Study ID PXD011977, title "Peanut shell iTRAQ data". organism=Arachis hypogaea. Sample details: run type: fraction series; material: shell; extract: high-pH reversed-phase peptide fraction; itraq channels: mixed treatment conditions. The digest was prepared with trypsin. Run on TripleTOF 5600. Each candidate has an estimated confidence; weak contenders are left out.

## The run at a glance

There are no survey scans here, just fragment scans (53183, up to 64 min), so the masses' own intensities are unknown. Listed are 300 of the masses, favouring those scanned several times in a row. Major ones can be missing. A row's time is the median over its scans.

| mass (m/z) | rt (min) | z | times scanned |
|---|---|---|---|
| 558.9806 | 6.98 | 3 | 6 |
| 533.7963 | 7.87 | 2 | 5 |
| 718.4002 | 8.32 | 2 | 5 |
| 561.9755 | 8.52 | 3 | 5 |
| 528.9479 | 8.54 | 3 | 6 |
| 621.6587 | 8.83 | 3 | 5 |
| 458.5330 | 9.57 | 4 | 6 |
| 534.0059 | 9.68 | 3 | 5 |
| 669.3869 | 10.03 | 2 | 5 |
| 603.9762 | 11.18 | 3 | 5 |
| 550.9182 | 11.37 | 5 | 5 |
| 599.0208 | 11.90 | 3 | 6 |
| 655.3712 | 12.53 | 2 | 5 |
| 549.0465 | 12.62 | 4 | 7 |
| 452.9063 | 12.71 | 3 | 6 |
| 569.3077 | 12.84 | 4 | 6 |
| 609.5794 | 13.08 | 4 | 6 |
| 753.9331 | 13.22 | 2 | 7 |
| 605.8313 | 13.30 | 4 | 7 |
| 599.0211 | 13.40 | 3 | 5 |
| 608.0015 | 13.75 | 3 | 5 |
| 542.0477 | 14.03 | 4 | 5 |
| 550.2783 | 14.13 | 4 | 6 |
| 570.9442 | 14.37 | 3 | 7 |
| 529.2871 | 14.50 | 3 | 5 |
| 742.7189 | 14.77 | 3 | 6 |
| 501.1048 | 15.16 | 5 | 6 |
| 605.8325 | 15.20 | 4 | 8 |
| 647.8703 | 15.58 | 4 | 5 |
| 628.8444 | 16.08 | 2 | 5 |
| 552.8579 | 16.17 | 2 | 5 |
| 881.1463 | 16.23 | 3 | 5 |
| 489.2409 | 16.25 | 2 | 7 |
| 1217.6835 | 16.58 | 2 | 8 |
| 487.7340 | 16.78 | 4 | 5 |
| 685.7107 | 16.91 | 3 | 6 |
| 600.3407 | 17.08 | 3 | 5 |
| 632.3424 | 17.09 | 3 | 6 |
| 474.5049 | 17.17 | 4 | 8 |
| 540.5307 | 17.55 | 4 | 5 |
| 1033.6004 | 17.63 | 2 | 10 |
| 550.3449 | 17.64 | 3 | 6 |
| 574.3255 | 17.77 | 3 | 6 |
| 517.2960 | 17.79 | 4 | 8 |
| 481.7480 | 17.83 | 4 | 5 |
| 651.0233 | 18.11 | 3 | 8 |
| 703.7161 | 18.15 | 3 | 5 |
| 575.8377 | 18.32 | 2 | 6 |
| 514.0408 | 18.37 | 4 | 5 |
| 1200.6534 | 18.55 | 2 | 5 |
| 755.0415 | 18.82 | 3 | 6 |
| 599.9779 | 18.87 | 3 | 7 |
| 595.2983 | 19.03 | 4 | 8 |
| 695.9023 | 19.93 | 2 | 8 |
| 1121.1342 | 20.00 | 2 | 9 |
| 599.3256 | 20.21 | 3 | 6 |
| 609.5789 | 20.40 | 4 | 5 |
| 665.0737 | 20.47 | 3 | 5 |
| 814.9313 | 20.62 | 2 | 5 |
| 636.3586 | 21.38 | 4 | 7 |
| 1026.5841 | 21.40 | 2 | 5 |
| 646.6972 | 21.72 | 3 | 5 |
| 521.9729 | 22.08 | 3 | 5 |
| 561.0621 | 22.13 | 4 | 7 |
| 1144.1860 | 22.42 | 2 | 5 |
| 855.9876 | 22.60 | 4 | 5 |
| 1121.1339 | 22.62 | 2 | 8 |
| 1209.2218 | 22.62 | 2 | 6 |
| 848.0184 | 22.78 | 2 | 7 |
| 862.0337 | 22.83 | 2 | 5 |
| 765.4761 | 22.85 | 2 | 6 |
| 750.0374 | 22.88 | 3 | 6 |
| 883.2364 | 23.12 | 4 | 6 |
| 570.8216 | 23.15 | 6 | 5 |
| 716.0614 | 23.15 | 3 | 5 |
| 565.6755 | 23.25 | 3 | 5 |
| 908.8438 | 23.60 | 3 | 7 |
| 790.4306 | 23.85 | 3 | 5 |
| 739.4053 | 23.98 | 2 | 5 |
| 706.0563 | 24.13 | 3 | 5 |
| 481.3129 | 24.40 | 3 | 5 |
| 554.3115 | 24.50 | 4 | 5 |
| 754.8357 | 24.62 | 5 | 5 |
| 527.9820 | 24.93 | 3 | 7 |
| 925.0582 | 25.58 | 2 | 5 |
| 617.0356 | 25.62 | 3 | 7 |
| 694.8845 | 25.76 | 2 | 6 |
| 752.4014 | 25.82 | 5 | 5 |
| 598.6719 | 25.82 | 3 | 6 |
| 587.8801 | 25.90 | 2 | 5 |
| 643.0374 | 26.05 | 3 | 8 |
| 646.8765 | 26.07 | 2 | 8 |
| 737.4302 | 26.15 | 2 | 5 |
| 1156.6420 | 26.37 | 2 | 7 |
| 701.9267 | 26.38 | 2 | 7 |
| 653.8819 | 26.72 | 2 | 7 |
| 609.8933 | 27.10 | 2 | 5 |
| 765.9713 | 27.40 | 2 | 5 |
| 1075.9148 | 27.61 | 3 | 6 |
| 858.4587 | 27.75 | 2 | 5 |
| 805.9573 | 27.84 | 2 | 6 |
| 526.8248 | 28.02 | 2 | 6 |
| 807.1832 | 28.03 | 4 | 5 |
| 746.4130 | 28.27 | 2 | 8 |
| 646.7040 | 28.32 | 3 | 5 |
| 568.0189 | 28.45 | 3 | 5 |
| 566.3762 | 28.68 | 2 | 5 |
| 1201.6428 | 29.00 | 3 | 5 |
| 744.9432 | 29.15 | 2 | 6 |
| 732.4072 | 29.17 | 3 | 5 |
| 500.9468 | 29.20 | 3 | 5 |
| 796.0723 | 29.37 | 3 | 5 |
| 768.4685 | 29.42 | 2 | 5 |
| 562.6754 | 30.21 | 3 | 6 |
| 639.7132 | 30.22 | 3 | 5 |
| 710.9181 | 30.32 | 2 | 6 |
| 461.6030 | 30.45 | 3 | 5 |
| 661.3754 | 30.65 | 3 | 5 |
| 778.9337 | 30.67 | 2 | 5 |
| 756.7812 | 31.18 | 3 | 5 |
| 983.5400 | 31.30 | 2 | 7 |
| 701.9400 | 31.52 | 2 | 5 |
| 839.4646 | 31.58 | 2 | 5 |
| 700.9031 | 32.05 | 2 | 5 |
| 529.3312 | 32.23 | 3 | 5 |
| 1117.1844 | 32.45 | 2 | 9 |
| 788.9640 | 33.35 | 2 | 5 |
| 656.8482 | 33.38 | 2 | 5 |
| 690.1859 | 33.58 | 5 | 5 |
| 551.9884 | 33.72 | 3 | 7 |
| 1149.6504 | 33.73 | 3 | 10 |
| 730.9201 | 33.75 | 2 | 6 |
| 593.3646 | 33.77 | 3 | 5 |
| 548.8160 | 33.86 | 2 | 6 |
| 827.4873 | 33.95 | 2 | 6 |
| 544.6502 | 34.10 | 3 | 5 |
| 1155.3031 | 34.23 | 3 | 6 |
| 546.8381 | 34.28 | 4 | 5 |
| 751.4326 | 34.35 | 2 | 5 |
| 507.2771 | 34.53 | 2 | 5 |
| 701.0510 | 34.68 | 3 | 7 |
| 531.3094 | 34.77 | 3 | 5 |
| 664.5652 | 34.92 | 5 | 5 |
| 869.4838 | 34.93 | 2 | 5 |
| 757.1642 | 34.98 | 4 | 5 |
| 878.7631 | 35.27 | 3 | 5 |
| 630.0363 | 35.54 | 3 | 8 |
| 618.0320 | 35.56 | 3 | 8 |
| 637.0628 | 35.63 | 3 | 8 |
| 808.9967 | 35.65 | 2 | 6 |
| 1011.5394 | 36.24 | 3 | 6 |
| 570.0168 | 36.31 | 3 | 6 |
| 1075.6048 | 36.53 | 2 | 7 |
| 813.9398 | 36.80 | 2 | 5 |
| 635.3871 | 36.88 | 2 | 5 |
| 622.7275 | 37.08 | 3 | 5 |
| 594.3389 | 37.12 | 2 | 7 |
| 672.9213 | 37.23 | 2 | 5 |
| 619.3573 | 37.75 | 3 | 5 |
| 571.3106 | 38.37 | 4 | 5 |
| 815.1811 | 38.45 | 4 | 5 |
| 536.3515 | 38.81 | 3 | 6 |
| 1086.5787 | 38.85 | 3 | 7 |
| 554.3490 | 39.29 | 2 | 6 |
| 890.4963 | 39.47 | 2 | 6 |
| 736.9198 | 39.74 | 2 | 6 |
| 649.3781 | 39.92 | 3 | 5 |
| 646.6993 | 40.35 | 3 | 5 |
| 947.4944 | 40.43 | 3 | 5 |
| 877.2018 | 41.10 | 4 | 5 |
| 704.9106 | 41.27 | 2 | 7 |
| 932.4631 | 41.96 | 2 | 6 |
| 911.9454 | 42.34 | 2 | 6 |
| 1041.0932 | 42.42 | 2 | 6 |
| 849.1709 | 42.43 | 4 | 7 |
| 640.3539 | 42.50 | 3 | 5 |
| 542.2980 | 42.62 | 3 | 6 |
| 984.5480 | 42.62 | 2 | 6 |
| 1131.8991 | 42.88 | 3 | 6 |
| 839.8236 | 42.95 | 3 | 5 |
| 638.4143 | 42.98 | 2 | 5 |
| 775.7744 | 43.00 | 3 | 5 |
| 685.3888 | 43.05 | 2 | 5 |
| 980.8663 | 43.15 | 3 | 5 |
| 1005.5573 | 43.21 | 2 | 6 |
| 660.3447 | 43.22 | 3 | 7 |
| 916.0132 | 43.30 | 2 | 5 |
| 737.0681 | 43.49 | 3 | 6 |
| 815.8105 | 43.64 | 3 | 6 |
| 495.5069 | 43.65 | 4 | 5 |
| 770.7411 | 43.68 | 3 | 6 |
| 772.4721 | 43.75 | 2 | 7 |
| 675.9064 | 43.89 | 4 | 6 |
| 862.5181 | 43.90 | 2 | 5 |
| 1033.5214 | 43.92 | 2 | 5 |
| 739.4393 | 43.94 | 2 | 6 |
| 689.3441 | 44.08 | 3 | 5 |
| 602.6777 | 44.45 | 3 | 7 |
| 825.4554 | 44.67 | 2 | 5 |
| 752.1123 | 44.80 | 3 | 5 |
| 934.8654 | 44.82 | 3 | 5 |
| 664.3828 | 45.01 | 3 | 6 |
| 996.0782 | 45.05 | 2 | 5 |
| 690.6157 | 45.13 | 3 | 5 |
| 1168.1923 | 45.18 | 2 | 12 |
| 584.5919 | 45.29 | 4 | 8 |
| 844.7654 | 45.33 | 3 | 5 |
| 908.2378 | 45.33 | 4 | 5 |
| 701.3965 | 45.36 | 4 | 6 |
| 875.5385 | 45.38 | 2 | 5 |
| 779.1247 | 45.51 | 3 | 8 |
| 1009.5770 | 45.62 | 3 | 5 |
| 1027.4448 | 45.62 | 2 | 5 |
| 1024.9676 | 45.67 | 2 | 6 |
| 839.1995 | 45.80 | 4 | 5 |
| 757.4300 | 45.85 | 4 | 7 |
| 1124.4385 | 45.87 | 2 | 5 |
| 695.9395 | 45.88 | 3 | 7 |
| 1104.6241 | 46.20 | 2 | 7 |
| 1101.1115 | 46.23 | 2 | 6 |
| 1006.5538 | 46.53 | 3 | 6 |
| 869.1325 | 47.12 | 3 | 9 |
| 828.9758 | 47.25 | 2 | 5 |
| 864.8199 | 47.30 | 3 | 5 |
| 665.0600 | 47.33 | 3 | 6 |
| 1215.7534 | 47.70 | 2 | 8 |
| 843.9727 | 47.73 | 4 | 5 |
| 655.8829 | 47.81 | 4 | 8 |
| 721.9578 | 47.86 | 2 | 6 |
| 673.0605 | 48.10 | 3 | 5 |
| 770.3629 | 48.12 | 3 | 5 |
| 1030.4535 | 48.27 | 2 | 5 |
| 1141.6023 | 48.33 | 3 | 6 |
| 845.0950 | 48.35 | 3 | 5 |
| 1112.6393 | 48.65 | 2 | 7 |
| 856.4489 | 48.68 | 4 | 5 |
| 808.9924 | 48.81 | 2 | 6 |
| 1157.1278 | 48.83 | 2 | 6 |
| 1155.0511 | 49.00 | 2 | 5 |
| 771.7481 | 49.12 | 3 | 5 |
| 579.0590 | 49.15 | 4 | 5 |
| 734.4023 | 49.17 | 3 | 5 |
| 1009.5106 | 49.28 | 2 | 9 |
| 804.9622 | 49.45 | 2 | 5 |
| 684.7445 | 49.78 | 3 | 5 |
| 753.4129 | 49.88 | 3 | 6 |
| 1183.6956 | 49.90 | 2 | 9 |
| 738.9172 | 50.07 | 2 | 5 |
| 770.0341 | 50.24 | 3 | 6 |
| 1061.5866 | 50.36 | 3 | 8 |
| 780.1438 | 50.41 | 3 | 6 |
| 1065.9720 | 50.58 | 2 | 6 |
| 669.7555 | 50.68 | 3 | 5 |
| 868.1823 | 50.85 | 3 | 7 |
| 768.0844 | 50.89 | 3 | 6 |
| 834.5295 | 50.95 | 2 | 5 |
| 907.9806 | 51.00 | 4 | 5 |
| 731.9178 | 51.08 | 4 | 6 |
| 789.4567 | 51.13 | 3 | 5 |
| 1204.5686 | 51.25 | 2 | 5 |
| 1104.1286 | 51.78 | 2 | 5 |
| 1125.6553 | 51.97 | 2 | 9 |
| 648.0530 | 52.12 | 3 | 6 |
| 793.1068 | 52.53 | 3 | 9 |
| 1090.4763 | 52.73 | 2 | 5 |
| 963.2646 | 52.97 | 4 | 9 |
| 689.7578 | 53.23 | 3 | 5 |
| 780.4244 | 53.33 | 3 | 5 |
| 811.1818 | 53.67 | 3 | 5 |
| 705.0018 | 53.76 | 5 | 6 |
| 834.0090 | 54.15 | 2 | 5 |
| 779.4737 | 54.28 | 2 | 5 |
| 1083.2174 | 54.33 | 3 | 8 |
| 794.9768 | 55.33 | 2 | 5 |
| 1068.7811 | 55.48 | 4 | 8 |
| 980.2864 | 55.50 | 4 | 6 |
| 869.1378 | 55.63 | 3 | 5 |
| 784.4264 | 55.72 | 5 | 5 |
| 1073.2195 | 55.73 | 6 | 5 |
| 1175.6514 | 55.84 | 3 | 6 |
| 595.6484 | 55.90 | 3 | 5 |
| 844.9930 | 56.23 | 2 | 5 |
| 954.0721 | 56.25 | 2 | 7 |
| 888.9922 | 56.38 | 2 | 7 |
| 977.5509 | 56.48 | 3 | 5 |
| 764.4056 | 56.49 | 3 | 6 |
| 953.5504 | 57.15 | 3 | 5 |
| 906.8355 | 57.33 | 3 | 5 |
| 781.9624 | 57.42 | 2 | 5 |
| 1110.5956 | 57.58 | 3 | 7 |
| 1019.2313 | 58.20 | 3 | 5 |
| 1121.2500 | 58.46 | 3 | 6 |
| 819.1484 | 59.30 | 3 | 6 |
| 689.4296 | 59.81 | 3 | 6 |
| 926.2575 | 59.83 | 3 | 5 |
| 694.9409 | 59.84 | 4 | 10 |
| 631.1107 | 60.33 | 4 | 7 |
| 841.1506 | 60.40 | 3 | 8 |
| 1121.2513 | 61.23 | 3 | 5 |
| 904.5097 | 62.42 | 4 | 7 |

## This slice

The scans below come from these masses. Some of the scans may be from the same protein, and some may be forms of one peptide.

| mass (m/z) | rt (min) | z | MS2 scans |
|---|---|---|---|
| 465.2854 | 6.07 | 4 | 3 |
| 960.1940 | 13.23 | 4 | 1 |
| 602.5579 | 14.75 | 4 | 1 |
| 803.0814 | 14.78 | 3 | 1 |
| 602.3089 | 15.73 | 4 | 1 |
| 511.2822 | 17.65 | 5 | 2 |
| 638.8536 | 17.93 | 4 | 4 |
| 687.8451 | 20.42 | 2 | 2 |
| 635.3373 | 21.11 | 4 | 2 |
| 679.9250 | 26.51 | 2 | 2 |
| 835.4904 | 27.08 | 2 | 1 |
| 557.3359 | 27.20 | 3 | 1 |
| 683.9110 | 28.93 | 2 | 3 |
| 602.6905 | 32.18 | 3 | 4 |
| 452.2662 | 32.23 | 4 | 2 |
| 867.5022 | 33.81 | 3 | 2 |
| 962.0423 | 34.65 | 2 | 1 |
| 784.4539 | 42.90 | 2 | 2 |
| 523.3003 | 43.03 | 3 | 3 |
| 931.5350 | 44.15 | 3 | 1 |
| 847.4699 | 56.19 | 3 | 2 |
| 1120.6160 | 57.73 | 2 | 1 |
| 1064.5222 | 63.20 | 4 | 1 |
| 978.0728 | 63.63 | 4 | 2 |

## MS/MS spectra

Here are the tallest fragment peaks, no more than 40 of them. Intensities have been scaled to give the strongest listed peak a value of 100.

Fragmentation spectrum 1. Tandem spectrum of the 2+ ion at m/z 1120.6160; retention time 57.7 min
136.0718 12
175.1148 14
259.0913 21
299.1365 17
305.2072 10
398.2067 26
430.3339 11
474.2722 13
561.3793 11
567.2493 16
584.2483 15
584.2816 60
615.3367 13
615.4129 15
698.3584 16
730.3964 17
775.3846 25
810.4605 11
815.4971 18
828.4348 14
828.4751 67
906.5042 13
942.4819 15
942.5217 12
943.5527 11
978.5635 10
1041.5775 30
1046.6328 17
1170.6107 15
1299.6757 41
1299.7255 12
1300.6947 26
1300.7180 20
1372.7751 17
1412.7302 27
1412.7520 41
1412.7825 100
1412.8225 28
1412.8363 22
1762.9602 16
Candidate sequences:
  (+304.21)-FYNVNVEELPSNVADLL | probable
Source protein: RNA helicase (Ahy_B09g095296, A0A444XDG9)
Annotation:
m/z 1299.6757: b_8+
m/z 1041.5775: b_6+
m/z 1412.7302: b_9+
m/z 942.4819: b_5+
m/z 1170.6107: b_7+
m/z 828.4348: y_8+
m/z 615.3367: b_2+
m/z 810.4605: b_4-H2O+

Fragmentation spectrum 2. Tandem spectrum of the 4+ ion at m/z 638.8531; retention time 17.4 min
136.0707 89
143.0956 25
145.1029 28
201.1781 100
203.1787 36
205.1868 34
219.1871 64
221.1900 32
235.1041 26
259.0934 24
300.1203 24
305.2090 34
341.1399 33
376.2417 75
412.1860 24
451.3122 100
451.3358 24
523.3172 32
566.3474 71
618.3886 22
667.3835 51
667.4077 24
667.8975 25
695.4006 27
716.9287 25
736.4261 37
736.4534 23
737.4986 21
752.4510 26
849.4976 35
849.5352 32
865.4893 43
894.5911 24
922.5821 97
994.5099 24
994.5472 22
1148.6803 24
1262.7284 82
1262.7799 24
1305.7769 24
Candidate sequences:
  (+304.21)-K(+304.21)GQPENAVYDFEDK(+304.21) | confident
Source protein: Serine hydroxymethyltransferase (Ahy_B03g061764, A0A444ZRW6)
Annotation:
m/z 451.3122: y_1+
m/z 922.5821: b_3+
m/z 1262.7284: b_6+
m/z 566.3474: y_2+
m/z 667.3835: b_7++
m/z 305.2090: tag ion
m/z 695.4006: y_3+
m/z 716.9287: b_8++
m/z 894.5911: a_3+
m/z 1148.6803: b_5+
m/z 737.4986: b_1+

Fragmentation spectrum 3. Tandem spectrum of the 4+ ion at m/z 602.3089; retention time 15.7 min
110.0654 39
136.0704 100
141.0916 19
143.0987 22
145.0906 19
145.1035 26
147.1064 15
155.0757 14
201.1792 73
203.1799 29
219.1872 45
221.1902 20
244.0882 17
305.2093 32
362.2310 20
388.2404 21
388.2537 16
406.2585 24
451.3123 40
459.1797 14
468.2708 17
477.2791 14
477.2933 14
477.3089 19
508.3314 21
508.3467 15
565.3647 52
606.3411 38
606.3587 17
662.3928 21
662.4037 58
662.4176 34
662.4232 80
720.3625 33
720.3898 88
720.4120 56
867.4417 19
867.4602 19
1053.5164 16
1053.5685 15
Candidate sequences:
  (+304.21)-TAENFANATGDQGYPGGK(+304.21) | confident
Source protein: Chlorophyll a-b binding protein, chloroplastic (Ahy_B10g101278, A0A444WZ23)
Annotation:
m/z 720.3898: b_4+
m/z 565.3647: y_3+
m/z 451.3123: y_1+
m/z 606.3411: b_3+
m/z 662.4176: y_4+
m/z 406.2585: b_1+
m/z 867.4602: b_5+
m/z 508.3467: y_2+
m/z 477.2933: b_2+

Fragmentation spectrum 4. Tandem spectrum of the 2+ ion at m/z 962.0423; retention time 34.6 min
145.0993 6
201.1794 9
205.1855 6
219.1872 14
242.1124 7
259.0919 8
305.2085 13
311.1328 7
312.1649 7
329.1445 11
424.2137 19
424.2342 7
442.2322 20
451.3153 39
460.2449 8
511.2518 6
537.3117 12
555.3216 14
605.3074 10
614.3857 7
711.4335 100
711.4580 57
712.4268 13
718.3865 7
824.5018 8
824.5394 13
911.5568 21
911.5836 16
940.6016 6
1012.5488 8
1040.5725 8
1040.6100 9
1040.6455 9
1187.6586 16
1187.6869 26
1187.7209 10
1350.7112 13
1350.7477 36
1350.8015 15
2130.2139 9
Candidate sequences:
  ISATSIYFESLPYK(+304.21) | confident
Source protein: Serine hydroxymethyltransferase (Ahy_B03g061764, A0A444ZRW6)
Annotation:
m/z 711.4335: y_3+
m/z 451.3153: y_1+
m/z 911.5568: y_5+
m/z 442.2322: b_5-H2O+
m/z 1187.6586: y_7+
m/z 555.3216: b_6-H2O+
m/z 1350.7112: y_8+
m/z 1040.6100: y_6+
m/z 460.2449: b_5+
m/z 718.3865: b_7-H2O+
m/z 614.3857: y_2+

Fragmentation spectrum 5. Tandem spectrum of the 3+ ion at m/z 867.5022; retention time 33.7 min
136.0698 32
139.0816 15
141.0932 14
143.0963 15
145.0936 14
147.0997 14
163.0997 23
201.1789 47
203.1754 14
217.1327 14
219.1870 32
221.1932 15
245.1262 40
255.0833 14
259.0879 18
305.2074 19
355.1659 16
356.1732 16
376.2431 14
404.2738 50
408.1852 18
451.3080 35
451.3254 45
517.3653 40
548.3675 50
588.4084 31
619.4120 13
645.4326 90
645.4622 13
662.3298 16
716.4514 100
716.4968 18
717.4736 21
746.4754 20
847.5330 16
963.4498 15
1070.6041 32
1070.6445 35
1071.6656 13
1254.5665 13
Candidate sequences:
  (+304.21)-VIAQPEQPFYLYTTPPK(+304.21) | confident
Source protein: Glucose-6-phosphate 1-dehydrogenase (Ahy_A10g047211, A0A445B1Z1)
Annotation:
m/z 716.4514: b_4+
m/z 645.4326: y_3+
m/z 404.2738: b_1+
m/z 548.3675: y_2+
m/z 451.3254: y_1+
m/z 517.3653: b_2+
m/z 1070.6041: b_7+
m/z 588.4084: b_3+
m/z 746.4754: y_4+
m/z 847.5330: y_5+

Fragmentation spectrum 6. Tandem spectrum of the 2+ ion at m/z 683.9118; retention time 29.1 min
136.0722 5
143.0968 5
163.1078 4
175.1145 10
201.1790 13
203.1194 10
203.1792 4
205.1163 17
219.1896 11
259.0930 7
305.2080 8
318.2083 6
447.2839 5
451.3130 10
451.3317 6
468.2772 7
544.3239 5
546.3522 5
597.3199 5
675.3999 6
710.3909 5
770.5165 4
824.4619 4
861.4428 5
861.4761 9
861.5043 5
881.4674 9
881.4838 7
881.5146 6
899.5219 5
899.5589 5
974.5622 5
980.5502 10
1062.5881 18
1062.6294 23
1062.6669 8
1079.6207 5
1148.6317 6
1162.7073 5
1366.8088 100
Candidate sequences:
  (+304.21)-YELLLQQR | likely
  (+304.21)-YEIAIQAVR | unlikely
More than one sequence is compatible with the scan.
Source protein: isopentenyl-diphosphate Delta-isomerase (Ahy_B04g073671, A0A444ZR15), if the peptide is right
Annotation under the best match:
m/z 1366.8088: precursor+
m/z 468.2772: b_1+
m/z 881.5146: y_7-H2O+
m/z 675.3999: precursor-NH3++
m/z 597.3199: b_2+
m/z 544.3239: y_4+
m/z 710.3909: b_3+
m/z 899.5219: y_7+

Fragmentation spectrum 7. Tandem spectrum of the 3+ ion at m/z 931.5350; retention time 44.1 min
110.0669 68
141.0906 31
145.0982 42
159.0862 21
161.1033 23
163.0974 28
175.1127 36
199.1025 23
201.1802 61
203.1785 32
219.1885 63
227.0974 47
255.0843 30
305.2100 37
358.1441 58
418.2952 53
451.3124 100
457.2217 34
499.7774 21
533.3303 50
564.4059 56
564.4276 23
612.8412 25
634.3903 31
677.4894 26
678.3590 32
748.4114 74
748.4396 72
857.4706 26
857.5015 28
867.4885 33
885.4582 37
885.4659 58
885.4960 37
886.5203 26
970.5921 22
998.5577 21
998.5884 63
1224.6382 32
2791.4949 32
Candidate sequences:
  (+304.21)-LDTNHLPEMVFGENTLILK(+304.21) | confident
Source protein: TIP41-like protein (Ahy_B09g099986, A0A444XWF1)
Annotation:
m/z 451.3124: y_1+
m/z 748.4114: b_4+
m/z 358.1441: int(PEM)
m/z 885.4659: b_5+
m/z 564.4059: y_2+
m/z 418.2952: b_1+
m/z 533.3303: b_2+
m/z 885.4582: b_13-H2O++
m/z 305.2100: tag ion
m/z 678.3590: b_9++
m/z 1224.6382: b_8+
m/z 677.4894: y_3+
m/z 612.8412: b_8++
m/z 998.5577: b_6+
m/z 499.7774: b_6++

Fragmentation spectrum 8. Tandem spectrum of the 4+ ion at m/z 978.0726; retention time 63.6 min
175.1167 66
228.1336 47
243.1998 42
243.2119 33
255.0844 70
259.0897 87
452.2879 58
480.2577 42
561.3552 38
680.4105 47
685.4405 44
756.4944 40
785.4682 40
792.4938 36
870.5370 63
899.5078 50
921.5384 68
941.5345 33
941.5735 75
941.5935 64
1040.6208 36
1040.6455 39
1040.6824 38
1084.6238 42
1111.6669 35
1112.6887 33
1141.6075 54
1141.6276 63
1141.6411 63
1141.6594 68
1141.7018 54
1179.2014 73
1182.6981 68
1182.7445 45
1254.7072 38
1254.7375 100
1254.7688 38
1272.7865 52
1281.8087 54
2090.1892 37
Candidate sequences:
  (+304.21)-GLLGFEYGIVQAPLGPDISGPELVAAVANAGGLGLLR | probable
Source protein: Nitronate monooxygenase domain-containing protein (Ahy_B10g101241, A0A444WZ35)
Annotation:
m/z 921.5384: b_6+
m/z 1182.6981: y_13+
m/z 175.1167: y_1+
m/z 1141.6276: b_8+
m/z 228.1336: int(GGL)
m/z 685.4405: y_7+
m/z 1254.7072: b_9+
m/z 2090.1892: y_22+
m/z 792.4938: b_5+
m/z 1040.6208: y_11+
m/z 1111.6669: y_12+
m/z 941.5345: y_10+

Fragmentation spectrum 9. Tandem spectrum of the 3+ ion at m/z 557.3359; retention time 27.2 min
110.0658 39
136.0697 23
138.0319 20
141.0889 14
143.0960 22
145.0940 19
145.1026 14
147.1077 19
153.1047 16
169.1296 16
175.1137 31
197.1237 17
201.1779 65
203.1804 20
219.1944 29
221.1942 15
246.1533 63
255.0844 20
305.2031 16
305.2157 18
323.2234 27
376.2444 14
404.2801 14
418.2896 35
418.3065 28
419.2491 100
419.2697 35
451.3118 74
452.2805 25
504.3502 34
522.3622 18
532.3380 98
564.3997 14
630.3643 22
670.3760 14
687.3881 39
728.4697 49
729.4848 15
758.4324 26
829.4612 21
Candidate sequences:
  (+304.21)-NIPVIAAGGIVDAR | confident
Source protein: Nitronate monooxygenase domain-containing protein (Ahy_B10g101241, A0A444WZ35)
Annotation:
m/z 419.2491: b_1+
m/z 532.3380: b_2+
m/z 246.1533: y_2+
m/z 728.4697: b_4+
m/z 687.3881: y_7+
m/z 504.3502: a_2+
m/z 758.4324: y_8+
m/z 630.3643: y_6+
m/z 829.4612: y_9+
m/z 305.2157: tag ion

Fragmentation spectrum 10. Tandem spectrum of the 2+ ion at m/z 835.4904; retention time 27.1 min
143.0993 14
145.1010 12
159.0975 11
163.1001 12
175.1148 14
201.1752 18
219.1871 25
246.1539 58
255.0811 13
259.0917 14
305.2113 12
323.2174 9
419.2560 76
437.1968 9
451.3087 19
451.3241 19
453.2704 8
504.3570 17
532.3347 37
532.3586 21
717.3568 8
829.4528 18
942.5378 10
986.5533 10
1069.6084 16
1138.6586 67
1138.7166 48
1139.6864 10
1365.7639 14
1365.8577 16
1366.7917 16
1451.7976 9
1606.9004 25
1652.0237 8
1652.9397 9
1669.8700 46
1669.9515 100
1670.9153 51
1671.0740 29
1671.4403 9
Same neutral mass as scan 9, at another charge and at about the same time. The peaks in common include scan 9's b_1+, b_2+, y_2+ and y_9+.
Candidate sequences:
  (+304.21)-NIPVIAAGGIVDAR | probable
Source protein: Nitronate monooxygenase domain-containing protein (Ahy_B10g101241, A0A444WZ35)
Annotation:
m/z 419.2560: b_1+
m/z 1138.6586: y_12+
m/z 246.1539: y_2+
m/z 532.3347: b_2+
m/z 829.4528: y_9+
m/z 305.2113: tag ion
m/z 942.5378: y_10+

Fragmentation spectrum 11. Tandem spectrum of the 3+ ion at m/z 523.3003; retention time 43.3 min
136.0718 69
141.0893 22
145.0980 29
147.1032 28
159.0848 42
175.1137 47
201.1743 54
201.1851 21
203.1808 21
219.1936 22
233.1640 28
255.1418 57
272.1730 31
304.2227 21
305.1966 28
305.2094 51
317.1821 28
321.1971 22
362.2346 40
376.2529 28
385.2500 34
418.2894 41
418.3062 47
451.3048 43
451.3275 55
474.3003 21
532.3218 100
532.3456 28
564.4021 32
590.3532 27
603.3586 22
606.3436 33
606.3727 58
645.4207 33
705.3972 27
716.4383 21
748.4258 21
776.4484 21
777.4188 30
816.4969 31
Candidate sequences:
  (+304.21)-IDGGEFLFLPR | confident
Source protein: UBA domain-containing protein (Ahy_B03g061739, A0A444ZRV1)
Annotation:
m/z 532.3218: y_4+
m/z 255.1418: y_2-NH3+
m/z 418.2894: b_1+
m/z 385.2500: y_3+
m/z 645.4207: y_5+
m/z 272.1730: y_2+
m/z 590.3532: b_3+

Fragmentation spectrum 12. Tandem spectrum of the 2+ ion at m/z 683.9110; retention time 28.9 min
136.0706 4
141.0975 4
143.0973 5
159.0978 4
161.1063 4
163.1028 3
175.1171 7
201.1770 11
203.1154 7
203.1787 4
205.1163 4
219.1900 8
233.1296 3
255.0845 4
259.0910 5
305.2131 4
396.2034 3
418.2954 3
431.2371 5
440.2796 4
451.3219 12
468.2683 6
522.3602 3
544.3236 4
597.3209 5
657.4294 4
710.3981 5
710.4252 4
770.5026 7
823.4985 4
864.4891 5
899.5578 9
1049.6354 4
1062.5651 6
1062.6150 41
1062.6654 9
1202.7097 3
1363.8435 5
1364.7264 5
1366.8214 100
Candidate sequences:
  (+304.21)-YELLLQQR | probable
Source protein: isopentenyl-diphosphate Delta-isomerase (Ahy_B04g073671, A0A444ZR15)
Annotation:
m/z 770.5026: y_6+
m/z 175.1171: y_1+
m/z 468.2683: b_1+
m/z 597.3209: b_2+
m/z 710.3981: b_3+
m/z 431.2371: y_3+
m/z 440.2796: a_1+
m/z 823.4985: b_4+
m/z 305.2131: tag ion
m/z 544.3236: y_4+

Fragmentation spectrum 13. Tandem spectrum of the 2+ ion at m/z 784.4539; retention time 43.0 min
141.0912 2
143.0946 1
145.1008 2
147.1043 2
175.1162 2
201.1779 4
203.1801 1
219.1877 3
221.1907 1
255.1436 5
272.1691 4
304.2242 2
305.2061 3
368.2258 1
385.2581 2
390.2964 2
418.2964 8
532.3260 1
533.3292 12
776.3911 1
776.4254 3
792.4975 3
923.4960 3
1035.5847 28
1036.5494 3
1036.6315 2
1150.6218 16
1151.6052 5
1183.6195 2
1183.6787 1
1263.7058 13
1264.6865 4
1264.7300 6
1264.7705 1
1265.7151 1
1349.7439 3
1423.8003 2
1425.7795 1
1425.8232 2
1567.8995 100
The same neutral mass as scan 11, in a different charge state and at about the same time. The peaks in common include scan 11's b_1+, y_2+, y_3+ and y_4+.
Candidate sequences:
  (+304.21)-IDGGEFLFLPR | confident
Source protein: UBA domain-containing protein (Ahy_B03g061739, A0A444ZRV1)
Annotation:
m/z 533.3292: b_2+
m/z 418.2964: b_1+
m/z 255.1436: y_2-NH3+
m/z 272.1691: y_2+
m/z 923.4960: b_6+
m/z 1036.5494: b_7+
m/z 175.1162: y_1+
m/z 385.2581: y_3+
m/z 390.2964: a_1+
m/z 1183.6195: b_8+
m/z 532.3260: y_4+
m/z 368.2258: y_3-NH3+

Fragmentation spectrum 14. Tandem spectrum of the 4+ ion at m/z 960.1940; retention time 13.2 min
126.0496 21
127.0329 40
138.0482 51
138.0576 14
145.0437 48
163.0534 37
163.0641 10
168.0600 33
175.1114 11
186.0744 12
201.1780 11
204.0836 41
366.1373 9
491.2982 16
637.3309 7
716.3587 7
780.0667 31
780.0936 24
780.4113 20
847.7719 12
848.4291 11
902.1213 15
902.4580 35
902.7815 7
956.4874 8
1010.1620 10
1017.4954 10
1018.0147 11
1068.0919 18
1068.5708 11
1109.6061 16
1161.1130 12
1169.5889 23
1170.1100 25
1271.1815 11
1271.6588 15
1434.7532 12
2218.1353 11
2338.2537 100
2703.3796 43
Candidate sequences:
  (+304.21)-WNVSASGARPNPQGSFR carrying about 1703 Da of N-glycan of unsettled composition | probable
Source protein: Monocopper oxidase-like protein (Ahy_B01g053834, A0A445ASR0)
Annotation:
m/z 204.0836: ox HexNAc
m/z 902.4580: y_8+
m/z 780.0667: Y1+++
m/z 1169.5889: y_11-NH3+
m/z 491.2982: b_1+
m/z 138.0576: ox HexNAc fragment
m/z 186.0744: ox HexNAc-H2O
m/z 847.7719: Y2+++
m/z 366.1373: ox HexHexNAc
m/z 716.3587: y_14++
m/z 637.3309: y_12++

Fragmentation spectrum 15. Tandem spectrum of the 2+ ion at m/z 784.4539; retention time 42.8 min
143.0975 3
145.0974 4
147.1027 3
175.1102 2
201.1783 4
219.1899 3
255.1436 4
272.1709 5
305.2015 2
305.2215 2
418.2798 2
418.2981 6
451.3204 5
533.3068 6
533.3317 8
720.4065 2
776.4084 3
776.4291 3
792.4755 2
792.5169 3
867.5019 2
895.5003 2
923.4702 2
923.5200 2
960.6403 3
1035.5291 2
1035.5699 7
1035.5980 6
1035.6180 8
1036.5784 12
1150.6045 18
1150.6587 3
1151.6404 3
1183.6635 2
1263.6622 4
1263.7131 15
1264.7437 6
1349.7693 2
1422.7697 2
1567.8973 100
Same precursor as scan 13 and at about the same time. Shared peaks include scan 13's b_1+, b_2+ and y_2+.
Candidate sequences:
  (+304.21)-IDGGEFLFLPR | confident
Source protein: UBA domain-containing protein (Ahy_B03g061739, A0A444ZRV1)
Annotation:
m/z 1150.6045: y_10+
m/z 1036.5784: b_7+
m/z 533.3317: b_2+
m/z 1035.5699: y_9+
m/z 418.2981: b_1+
m/z 272.1709: y_2+
m/z 255.1436: y_2-NH3+
m/z 776.4084: b_5+
m/z 792.4755: y_6+
m/z 923.4702: b_6+

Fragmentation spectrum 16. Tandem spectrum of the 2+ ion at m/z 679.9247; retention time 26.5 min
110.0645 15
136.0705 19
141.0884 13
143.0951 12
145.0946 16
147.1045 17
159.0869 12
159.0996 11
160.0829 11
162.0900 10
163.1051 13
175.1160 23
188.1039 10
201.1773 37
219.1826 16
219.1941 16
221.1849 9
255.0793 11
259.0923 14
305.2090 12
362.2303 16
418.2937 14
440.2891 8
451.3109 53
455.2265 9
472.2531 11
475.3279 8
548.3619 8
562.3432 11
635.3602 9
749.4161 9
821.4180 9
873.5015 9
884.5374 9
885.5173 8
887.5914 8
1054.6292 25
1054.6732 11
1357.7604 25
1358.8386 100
Candidate sequences:
  (+304.21)-GLSILVPAER | probable
Source protein: Cupin type-1 domain-containing protein (Ahy_A06g027767, A0A445CPS9)
Annotation:
m/z 175.1160: y_1+
m/z 362.2303: b_1+
m/z 305.2090: tag ion
m/z 562.3432: b_3+
m/z 472.2531: y_4+
m/z 884.5374: y_8+
m/z 455.2265: y_4-NH3+
m/z 887.5914: b_6+

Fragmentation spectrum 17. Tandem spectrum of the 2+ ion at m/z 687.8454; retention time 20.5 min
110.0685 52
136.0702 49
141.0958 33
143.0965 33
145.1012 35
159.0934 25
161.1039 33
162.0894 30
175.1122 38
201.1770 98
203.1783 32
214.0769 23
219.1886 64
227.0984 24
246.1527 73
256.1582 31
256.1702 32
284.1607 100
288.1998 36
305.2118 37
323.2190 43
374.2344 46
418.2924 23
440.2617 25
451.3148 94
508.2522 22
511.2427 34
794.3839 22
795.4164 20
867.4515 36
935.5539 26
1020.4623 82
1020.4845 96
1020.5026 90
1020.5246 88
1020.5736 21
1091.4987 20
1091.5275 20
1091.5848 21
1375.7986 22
Candidate sequences:
  (+42.01)-AGLAPEGTQFDAR | probable
Source protein: RNA helicase (Ahy_B09g095296, A0A444XDG9)
Annotation:
m/z 284.1607: b_3+
m/z 1020.4845: y_9+
m/z 246.1527: y_2+
m/z 256.1702: a_3+
m/z 794.3839: y_7+
m/z 508.2522: y_4+
m/z 1091.4987: y_10+

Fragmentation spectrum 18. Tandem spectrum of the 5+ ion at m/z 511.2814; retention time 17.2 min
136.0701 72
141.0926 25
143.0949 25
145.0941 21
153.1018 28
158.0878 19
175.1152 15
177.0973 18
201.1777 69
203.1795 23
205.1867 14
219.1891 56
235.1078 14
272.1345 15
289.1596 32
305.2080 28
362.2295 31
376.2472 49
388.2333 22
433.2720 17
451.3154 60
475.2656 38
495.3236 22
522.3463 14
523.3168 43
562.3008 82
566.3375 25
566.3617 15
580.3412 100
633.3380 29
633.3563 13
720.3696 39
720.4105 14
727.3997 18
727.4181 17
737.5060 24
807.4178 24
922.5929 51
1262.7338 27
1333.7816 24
Same neutral mass as scan 2, at another charge and at about the same time. Recurring here: scan 2's b_1+, b_3+, b_6+, y_1+ and y_2+.
Candidate sequences:
  (+304.21)-K(+304.21)GQPENAVYDFEDK(+304.21) | probable
Source protein: Serine hydroxymethyltransferase (Ahy_B03g061764, A0A444ZRW6)
Annotation:
m/z 451.3154: y_1+
m/z 922.5929: b_3+
m/z 1262.7338: b_6+
m/z 566.3375: y_2+
m/z 1333.7816: b_7+
m/z 737.5060: b_1+

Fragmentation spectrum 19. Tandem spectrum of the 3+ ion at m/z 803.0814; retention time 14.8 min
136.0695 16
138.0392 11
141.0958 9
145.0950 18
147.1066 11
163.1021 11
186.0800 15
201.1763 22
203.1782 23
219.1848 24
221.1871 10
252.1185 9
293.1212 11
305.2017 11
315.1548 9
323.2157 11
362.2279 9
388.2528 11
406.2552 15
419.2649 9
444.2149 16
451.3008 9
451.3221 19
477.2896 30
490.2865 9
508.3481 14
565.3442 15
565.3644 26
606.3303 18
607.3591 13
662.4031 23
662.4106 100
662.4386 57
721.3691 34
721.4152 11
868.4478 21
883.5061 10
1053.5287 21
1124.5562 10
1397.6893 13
Compared with scan 3, the neutral mass is about 1.02 Da heavier. Recurring here: scan 3's b_1+, b_2+, b_3+, y_1+, y_2+, y_3+ and y_4+.
Candidate sequences:
  (+304.21)-TAEN(+0.98)FANATGDQGYPGGK(+304.21) | probable
Source protein: Chlorophyll a-b binding protein, chloroplastic (Ahy_B10g101278, A0A444WZ23)
Annotation:
m/z 662.4106: y_4+
m/z 721.3691: b_4+
m/z 477.2896: b_2+
m/z 565.3644: y_3+
m/z 868.4478: b_5+
m/z 1053.5287: b_7+
m/z 451.3221: y_1+
m/z 606.3303: b_3+
m/z 406.2552: b_1+
m/z 508.3481: y_2+
m/z 1124.5562: b_8+

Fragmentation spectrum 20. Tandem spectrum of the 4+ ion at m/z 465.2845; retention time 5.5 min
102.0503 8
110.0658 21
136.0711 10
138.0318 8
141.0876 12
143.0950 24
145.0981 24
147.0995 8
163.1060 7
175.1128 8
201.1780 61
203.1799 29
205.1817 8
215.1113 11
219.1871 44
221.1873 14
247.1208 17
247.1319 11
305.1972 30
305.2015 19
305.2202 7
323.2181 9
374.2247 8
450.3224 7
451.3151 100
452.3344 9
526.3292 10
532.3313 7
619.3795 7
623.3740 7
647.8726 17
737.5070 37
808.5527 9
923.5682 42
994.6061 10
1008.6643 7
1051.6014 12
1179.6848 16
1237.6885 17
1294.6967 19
Candidate sequences:
  (+304.21)-K(+304.21)ADAGEGGLK(+304.21) | confident
Source protein: isopentenyl-diphosphate Delta-isomerase (Ahy_B04g073671, A0A444ZR15)
Annotation:
m/z 451.3151: y_1+
m/z 923.5682: b_3+
m/z 737.5070: b_1+
m/z 1237.6885: b_7+
m/z 994.6061: b_4+

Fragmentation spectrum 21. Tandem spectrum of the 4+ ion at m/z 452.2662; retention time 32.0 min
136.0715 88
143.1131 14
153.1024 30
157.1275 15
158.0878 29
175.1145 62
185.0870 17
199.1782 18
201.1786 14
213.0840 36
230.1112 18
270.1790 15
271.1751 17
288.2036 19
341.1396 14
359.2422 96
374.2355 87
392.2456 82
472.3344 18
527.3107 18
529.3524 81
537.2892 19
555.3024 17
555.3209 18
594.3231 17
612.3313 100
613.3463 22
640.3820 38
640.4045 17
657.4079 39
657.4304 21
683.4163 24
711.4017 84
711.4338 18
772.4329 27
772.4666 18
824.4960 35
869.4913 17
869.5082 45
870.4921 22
Candidate sequences:
  (+304.21)-SYGVLIPDQGIALR | confident
Source protein: thioredoxin-dependent peroxiredoxin (Ahy_A02g005667, A0A445E7Y2)
Annotation:
m/z 612.3313: b_3+
m/z 359.2422: y_3+
m/z 711.4017: b_4+
m/z 392.2456: b_1+
m/z 529.3524: y_5+
m/z 657.4079: y_6+
m/z 640.3820: y_6-NH3+
m/z 824.4960: b_5+
m/z 772.4329: y_7+
m/z 537.2892: b_2-H2O+
m/z 288.2036: y_2+
m/z 527.3107: a_2+
m/z 472.3344: y_4+
m/z 555.3024: b_2+
m/z 271.1751: y_2-NH3+
m/z 869.4913: y_8+
m/z 594.3231: b_3-H2O+

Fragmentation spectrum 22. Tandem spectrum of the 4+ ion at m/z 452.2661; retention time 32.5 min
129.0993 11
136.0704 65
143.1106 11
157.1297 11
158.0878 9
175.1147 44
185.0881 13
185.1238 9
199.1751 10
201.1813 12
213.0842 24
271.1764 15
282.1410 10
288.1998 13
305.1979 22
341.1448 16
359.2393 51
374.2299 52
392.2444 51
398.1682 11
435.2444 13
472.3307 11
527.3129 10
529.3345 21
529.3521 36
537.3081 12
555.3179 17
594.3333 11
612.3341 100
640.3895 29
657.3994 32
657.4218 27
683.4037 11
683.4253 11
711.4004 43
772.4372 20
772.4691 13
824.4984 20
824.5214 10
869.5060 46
Same precursor as scan 21 and at about the same time. Shared peaks include that scan's b_5+, y_2+, y_3+, y_4+, y_5+, y_6+, y_7+ and y_8+.
Candidate sequences:
  (+304.21)-SYGVLIPDQGIALR | confident
Source protein: thioredoxin-dependent peroxiredoxin (Ahy_A02g005667, A0A445E7Y2)
Annotation:
m/z 612.3341: b_3+
m/z 359.2393: y_3+
m/z 392.2444: b_1+
m/z 869.5060: y_8+
m/z 711.4004: b_4+
m/z 529.3521: y_5+
m/z 657.3994: y_6+
m/z 640.3895: y_6-NH3+
m/z 772.4372: y_7+
m/z 824.4984: b_5+
m/z 555.3179: b_2+
m/z 341.1448: int(PDQ)
m/z 271.1764: y_2-NH3+
m/z 435.2444: y_8++
m/z 288.1998: y_2+
m/z 537.3081: b_2-H2O+
m/z 398.1682: int(PDQG)
m/z 472.3307: y_4+
m/z 683.4037: a_4+
m/z 594.3333: b_3-H2O+
m/z 527.3129: a_2+

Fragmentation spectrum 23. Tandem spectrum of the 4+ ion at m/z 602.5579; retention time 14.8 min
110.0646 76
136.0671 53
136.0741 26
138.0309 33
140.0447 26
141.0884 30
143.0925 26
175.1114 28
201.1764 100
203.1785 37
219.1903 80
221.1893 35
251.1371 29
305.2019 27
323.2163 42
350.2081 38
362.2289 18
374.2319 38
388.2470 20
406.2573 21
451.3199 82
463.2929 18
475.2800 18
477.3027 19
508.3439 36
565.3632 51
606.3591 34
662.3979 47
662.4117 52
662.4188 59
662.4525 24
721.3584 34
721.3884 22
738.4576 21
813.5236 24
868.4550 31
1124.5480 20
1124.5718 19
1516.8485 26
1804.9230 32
Same neutral mass as scan 19, in a different charge state and at about the same time. Shared peaks include scan 19's b_1+, b_4+, b_8+, y_1+, y_2+, y_3+ and y_4+.
Candidate sequences:
  (+304.21)-TAEN(+0.98)FANATGDQGYPGGK(+304.21) | likely
  (+304.21)-TAENFAN(+0.98)ATGDQGYPGGK(+304.21) | unlikely
The fragments leave the site open.
Source protein: Chlorophyll a-b binding protein, chloroplastic (Ahy_B10g101278, A0A444WZ23)
Annotation under the best match:
m/z 451.3199: y_1+
m/z 662.4117: y_4+
m/z 565.3632: y_3+
m/z 508.3439: y_2+
m/z 721.3584: b_4+
m/z 136.0741: Y immonium
m/z 406.2573: b_1+
m/z 1124.5480: b_8+
m/z 477.3027: b_2+

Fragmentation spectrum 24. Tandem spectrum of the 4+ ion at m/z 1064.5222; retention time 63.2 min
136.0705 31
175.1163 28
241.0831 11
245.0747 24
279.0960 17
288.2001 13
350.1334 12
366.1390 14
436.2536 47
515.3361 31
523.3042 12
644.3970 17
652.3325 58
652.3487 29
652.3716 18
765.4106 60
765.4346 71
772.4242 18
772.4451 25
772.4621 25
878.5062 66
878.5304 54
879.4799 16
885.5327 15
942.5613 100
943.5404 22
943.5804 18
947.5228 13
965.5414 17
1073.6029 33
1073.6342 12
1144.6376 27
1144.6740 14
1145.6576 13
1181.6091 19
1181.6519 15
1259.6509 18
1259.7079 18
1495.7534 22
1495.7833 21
Candidate sequences:
  (+304.21)-MSELLSTDGQEFFTSYDEVYDSFDAMGLQENLLR | probable
Source protein: RNA helicase (Ahy_B09g095296, A0A444XDG9)
Annotation:
m/z 942.5613: y_8+
m/z 878.5062: b_5+
m/z 765.4106: b_4+
m/z 652.3325: b_3+
m/z 436.2536: b_1+
m/z 1073.6029: y_9+
m/z 515.3361: y_4+
m/z 175.1163: y_1+
m/z 1144.6376: y_10+
m/z 1495.7534: b_11+
m/z 1181.6091: b_8+
m/z 772.4242: y_6+
m/z 1259.6509: y_11+
m/z 965.5414: b_6+
m/z 885.5327: y_7+
m/z 947.5228: b_6-H2O+
m/z 288.2001: y_2+

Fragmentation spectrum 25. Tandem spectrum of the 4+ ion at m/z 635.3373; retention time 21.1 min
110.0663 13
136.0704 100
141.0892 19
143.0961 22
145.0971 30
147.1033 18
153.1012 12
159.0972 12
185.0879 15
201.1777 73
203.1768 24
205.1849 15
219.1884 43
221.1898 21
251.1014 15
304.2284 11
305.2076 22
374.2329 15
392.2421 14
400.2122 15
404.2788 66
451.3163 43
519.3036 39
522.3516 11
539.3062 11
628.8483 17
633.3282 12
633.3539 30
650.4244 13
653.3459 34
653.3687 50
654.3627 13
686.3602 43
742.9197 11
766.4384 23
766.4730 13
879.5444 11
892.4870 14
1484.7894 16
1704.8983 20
Candidate sequences:
  (+304.21)-VNNTTGYIDYDRLEEK(+304.21) | probable
Source protein: Serine hydroxymethyltransferase (Ahy_B03g061764, A0A444ZRW6)
Annotation:
m/z 404.2788: b_1+
m/z 451.3163: y_1+
m/z 686.3602: y_8++
m/z 1704.8983: y_11+
m/z 628.8483: y_7++
m/z 1484.7894: y_9+

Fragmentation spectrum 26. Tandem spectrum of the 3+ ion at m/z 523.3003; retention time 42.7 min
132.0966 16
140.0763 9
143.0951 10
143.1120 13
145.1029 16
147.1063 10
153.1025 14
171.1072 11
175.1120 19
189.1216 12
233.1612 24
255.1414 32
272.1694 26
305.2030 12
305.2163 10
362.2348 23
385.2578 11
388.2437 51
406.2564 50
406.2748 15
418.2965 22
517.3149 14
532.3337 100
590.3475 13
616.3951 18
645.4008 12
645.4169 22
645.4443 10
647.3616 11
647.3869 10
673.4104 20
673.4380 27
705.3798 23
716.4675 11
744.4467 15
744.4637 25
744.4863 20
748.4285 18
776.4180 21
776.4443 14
The same precursor as scan 11. The peaks in common include scan 11's b_1+, b_3+, y_2+, y_3+ and y_4+.
Candidate sequences:
  (+304.21)-IDGGEFLFLPR | confident
Source protein: UBA domain-containing protein (Ahy_B03g061739, A0A444ZRV1)
Annotation:
m/z 532.3337: y_4+
m/z 255.1414: y_2-NH3+
m/z 272.1694: y_2+
m/z 418.2965: b_1+
m/z 776.4180: b_5+
m/z 590.3475: b_3+
m/z 645.4008: y_5+
m/z 385.2578: y_3+
m/z 647.3616: b_4+

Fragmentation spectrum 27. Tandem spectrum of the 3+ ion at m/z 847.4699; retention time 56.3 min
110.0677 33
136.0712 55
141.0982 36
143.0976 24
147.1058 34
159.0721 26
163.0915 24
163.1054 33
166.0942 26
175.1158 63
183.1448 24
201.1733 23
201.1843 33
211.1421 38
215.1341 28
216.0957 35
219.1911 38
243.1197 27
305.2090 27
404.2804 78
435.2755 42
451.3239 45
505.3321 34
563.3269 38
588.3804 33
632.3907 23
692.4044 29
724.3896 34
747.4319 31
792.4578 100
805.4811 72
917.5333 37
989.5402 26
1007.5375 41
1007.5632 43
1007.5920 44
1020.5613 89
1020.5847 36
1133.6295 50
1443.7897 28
Candidate sequences:
  (+304.21)-VTTADASGLTGEISQLEQFIR | probable
Source protein: Signal recognition particle receptor subunit beta (Ahy_A06g028798, A0A445CRQ0)
Annotation:
m/z 1020.5613: y_8+
m/z 404.2804: b_1+
m/z 175.1158: y_1+
m/z 1133.6295: y_9+
m/z 435.2755: y_3+
m/z 1007.5375: b_8+
m/z 563.3269: y_4+
m/z 505.3321: b_2+
m/z 989.5402: b_8-H2O+

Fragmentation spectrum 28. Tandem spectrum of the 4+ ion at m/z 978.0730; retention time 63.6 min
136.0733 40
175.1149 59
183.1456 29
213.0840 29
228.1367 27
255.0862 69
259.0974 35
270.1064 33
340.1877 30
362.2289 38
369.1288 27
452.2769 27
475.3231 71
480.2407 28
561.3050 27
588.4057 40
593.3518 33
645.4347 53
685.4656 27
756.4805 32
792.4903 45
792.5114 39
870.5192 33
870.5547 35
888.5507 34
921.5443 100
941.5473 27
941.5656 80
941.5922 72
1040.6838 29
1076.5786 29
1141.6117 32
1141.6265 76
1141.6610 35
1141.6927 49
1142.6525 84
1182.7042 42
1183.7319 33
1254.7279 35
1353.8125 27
The same precursor as scan 8 and at about the same time. The peaks in common include that scan's b_5+, b_6+, b_8+, b_9+, y_10+ and y_13+.
Candidate sequences:
  (+304.21)-GLLGFEYGIVQAPLGPDISGPELVAAVANAGGLGLLR | probable
Source protein: Nitronate monooxygenase domain-containing protein (Ahy_B10g101241, A0A444WZ35)
Annotation:
m/z 921.5443: b_6+
m/z 1141.6265: b_8+
m/z 475.3231: b_2+
m/z 645.4347: b_4+
m/z 792.4903: b_5+
m/z 1182.7042: y_13+
m/z 588.4057: b_3+
m/z 136.0733: Y immonium
m/z 362.2289: b_1+
m/z 1254.7279: b_9+
m/z 870.5192: y_9+
m/z 756.4805: y_8+
m/z 340.1877: int(PEL)
m/z 941.5473: y_10+
m/z 228.1367: int(GGL)

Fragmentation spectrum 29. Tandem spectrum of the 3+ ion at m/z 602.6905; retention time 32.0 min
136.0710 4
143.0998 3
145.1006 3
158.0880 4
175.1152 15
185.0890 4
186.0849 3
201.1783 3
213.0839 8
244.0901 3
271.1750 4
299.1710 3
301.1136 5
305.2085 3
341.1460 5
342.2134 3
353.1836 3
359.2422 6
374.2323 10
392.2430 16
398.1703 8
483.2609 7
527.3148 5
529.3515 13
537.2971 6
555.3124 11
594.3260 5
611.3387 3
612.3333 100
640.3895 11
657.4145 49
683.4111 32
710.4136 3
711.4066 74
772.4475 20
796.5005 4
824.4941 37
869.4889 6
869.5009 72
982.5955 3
Same neutral mass as scan 21, in a different charge state and at about the same time. Recurring here: that scan's b_3+, b_4+, b_5+, y_3+, y_5+, y_6+, y_7+ and y_8+.
Candidate sequences:
  (+304.21)-SYGVLIPDQGIALR | confident
Source protein: thioredoxin-dependent peroxiredoxin (Ahy_A02g005667, A0A445E7Y2)
Annotation:
m/z 612.3333: b_3+
m/z 711.4066: b_4+
m/z 657.4145: y_6+
m/z 824.4941: b_5+
m/z 683.4111: a_4+
m/z 772.4475: y_7+
m/z 392.2430: b_1+
m/z 529.3515: y_5+
m/z 555.3124: b_2+
m/z 640.3895: y_6-NH3+
m/z 398.1703: int(PDQG)
m/z 869.4889: y_8+
m/z 537.2971: b_2-H2O+
m/z 359.2422: y_3+
m/z 594.3260: b_3-H2O+
m/z 341.1460: int(PDQ)
m/z 527.3148: a_2+
m/z 271.1750: y_2-NH3+
m/z 299.1710: int(QGI)
m/z 342.2134: y_3-NH3+

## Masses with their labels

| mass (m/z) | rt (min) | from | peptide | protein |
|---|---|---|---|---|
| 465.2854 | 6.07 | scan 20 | (+304.21)-K(+304.21)ADAGEGGLK(+304.21) | isopentenyl-diphosphate Delta-isomerase (A0A444ZR15) |
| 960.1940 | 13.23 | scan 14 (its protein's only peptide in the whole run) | (+304.21)-WNVSASGARPNPQGSFR plus an N-glycan near 1703 Da; its composition is open | Monocopper oxidase-like protein (A0A445ASR0) (rests on one peptide) |
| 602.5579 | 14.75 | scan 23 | (+304.21)-TAEN(+0.98)FANATGDQGYPGGK(+304.21) (site uncertain) | Chlorophyll a-b binding protein, chloroplastic (A0A444WZ23) |
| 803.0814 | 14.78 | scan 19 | (+304.21)-TAEN(+0.98)FANATGDQGYPGGK(+304.21) | Chlorophyll a-b binding protein, chloroplastic (A0A444WZ23) |
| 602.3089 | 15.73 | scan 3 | (+304.21)-TAENFANATGDQGYPGGK(+304.21) | Chlorophyll a-b binding protein, chloroplastic (A0A444WZ23) |
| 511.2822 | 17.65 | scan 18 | (+304.21)-K(+304.21)GQPENAVYDFEDK(+304.21) | Serine hydroxymethyltransferase (A0A444ZRW6) |
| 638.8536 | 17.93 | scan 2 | (+304.21)-K(+304.21)GQPENAVYDFEDK(+304.21) | Serine hydroxymethyltransferase (A0A444ZRW6) |
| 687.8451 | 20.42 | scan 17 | (+42.01)-AGLAPEGTQFDAR | RNA helicase (A0A444XDG9) |
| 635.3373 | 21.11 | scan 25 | (+304.21)-VNNTTGYIDYDRLEEK(+304.21) | Serine hydroxymethyltransferase (A0A444ZRW6) |
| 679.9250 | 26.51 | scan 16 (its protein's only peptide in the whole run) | (+304.21)-GLSILVPAER | Cupin type-1 domain-containing protein (A0A445CPS9) (rests on one peptide) |
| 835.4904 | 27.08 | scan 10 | (+304.21)-NIPVIAAGGIVDAR | Nitronate monooxygenase domain-containing protein (A0A444WZ35) |
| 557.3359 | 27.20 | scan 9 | (+304.21)-NIPVIAAGGIVDAR | Nitronate monooxygenase domain-containing protein (A0A444WZ35) |
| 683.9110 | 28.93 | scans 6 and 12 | (+304.21)-YELLLQQR | isopentenyl-diphosphate Delta-isomerase (A0A444ZR15) |
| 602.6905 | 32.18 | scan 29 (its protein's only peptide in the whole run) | (+304.21)-SYGVLIPDQGIALR | thioredoxin-dependent peroxiredoxin (A0A445E7Y2) (rests on one peptide) |
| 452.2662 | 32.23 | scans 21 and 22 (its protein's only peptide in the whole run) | (+304.21)-SYGVLIPDQGIALR | thioredoxin-dependent peroxiredoxin (A0A445E7Y2) (rests on one peptide) |
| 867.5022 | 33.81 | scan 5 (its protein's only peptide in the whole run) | (+304.21)-VIAQPEQPFYLYTTPPK(+304.21) | Glucose-6-phosphate 1-dehydrogenase (A0A445B1Z1) (rests on one peptide) |
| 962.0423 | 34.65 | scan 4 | ISATSIYFESLPYK(+304.21) | Serine hydroxymethyltransferase (A0A444ZRW6) |
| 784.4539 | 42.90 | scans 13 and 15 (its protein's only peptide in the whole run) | (+304.21)-IDGGEFLFLPR | UBA domain-containing protein (A0A444ZRV1) (rests on one peptide) |
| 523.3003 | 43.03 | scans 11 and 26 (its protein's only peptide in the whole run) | (+304.21)-IDGGEFLFLPR | UBA domain-containing protein (A0A444ZRV1) (rests on one peptide) |
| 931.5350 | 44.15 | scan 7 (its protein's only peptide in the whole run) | (+304.21)-LDTNHLPEMVFGENTLILK(+304.21) | TIP41-like protein (A0A444XWF1) (rests on one peptide) |
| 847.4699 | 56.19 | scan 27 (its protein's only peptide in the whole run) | (+304.21)-VTTADASGLTGEISQLEQFIR | Signal recognition particle receptor subunit beta (A0A445CRQ0) (rests on one peptide) |
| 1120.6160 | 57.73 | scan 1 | (+304.21)-FYNVNVEELPSNVADLL | RNA helicase (A0A444XDG9) |
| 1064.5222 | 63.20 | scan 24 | (+304.21)-MSELLSTDGQEFFTSYDEVYDSFDAMGLQENLLR | RNA helicase (A0A444XDG9) |
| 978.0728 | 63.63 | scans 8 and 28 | (+304.21)-GLLGFEYGIVQAPLGPDISGPELVAAVANAGGLGLLR | Nitronate monooxygenase domain-containing protein (A0A444WZ35) |

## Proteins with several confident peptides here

- Scans 1, 17 and 24: 3 peptides of RNA helicase (Ahy_B09g095296, A0A444XDG9). These scans cover residues 20-32, 38-71 and 415-431 of its 431 residues.
- Scans 2, 4, 18 and 25: 3 peptides of Serine hydroxymethyltransferase (Ahy_B03g061764, A0A444ZRW6). These scans cover residues 147-176 and 265-278 of its 474 residues.
- Scans 8, 9, 10 and 28: 2 peptides of Nitronate monooxygenase domain-containing protein (Ahy_B10g101241, A0A444WZ35). These scans cover residues 5-41 and 166-179 of its 330 residues.
- Scans 12 and 20: 2 peptides of isopentenyl-diphosphate Delta-isomerase (Ahy_B04g073671, A0A444ZR15). These scans cover residues 144-151 and 266-275 of its 313 residues. Scan 6 may belong here too.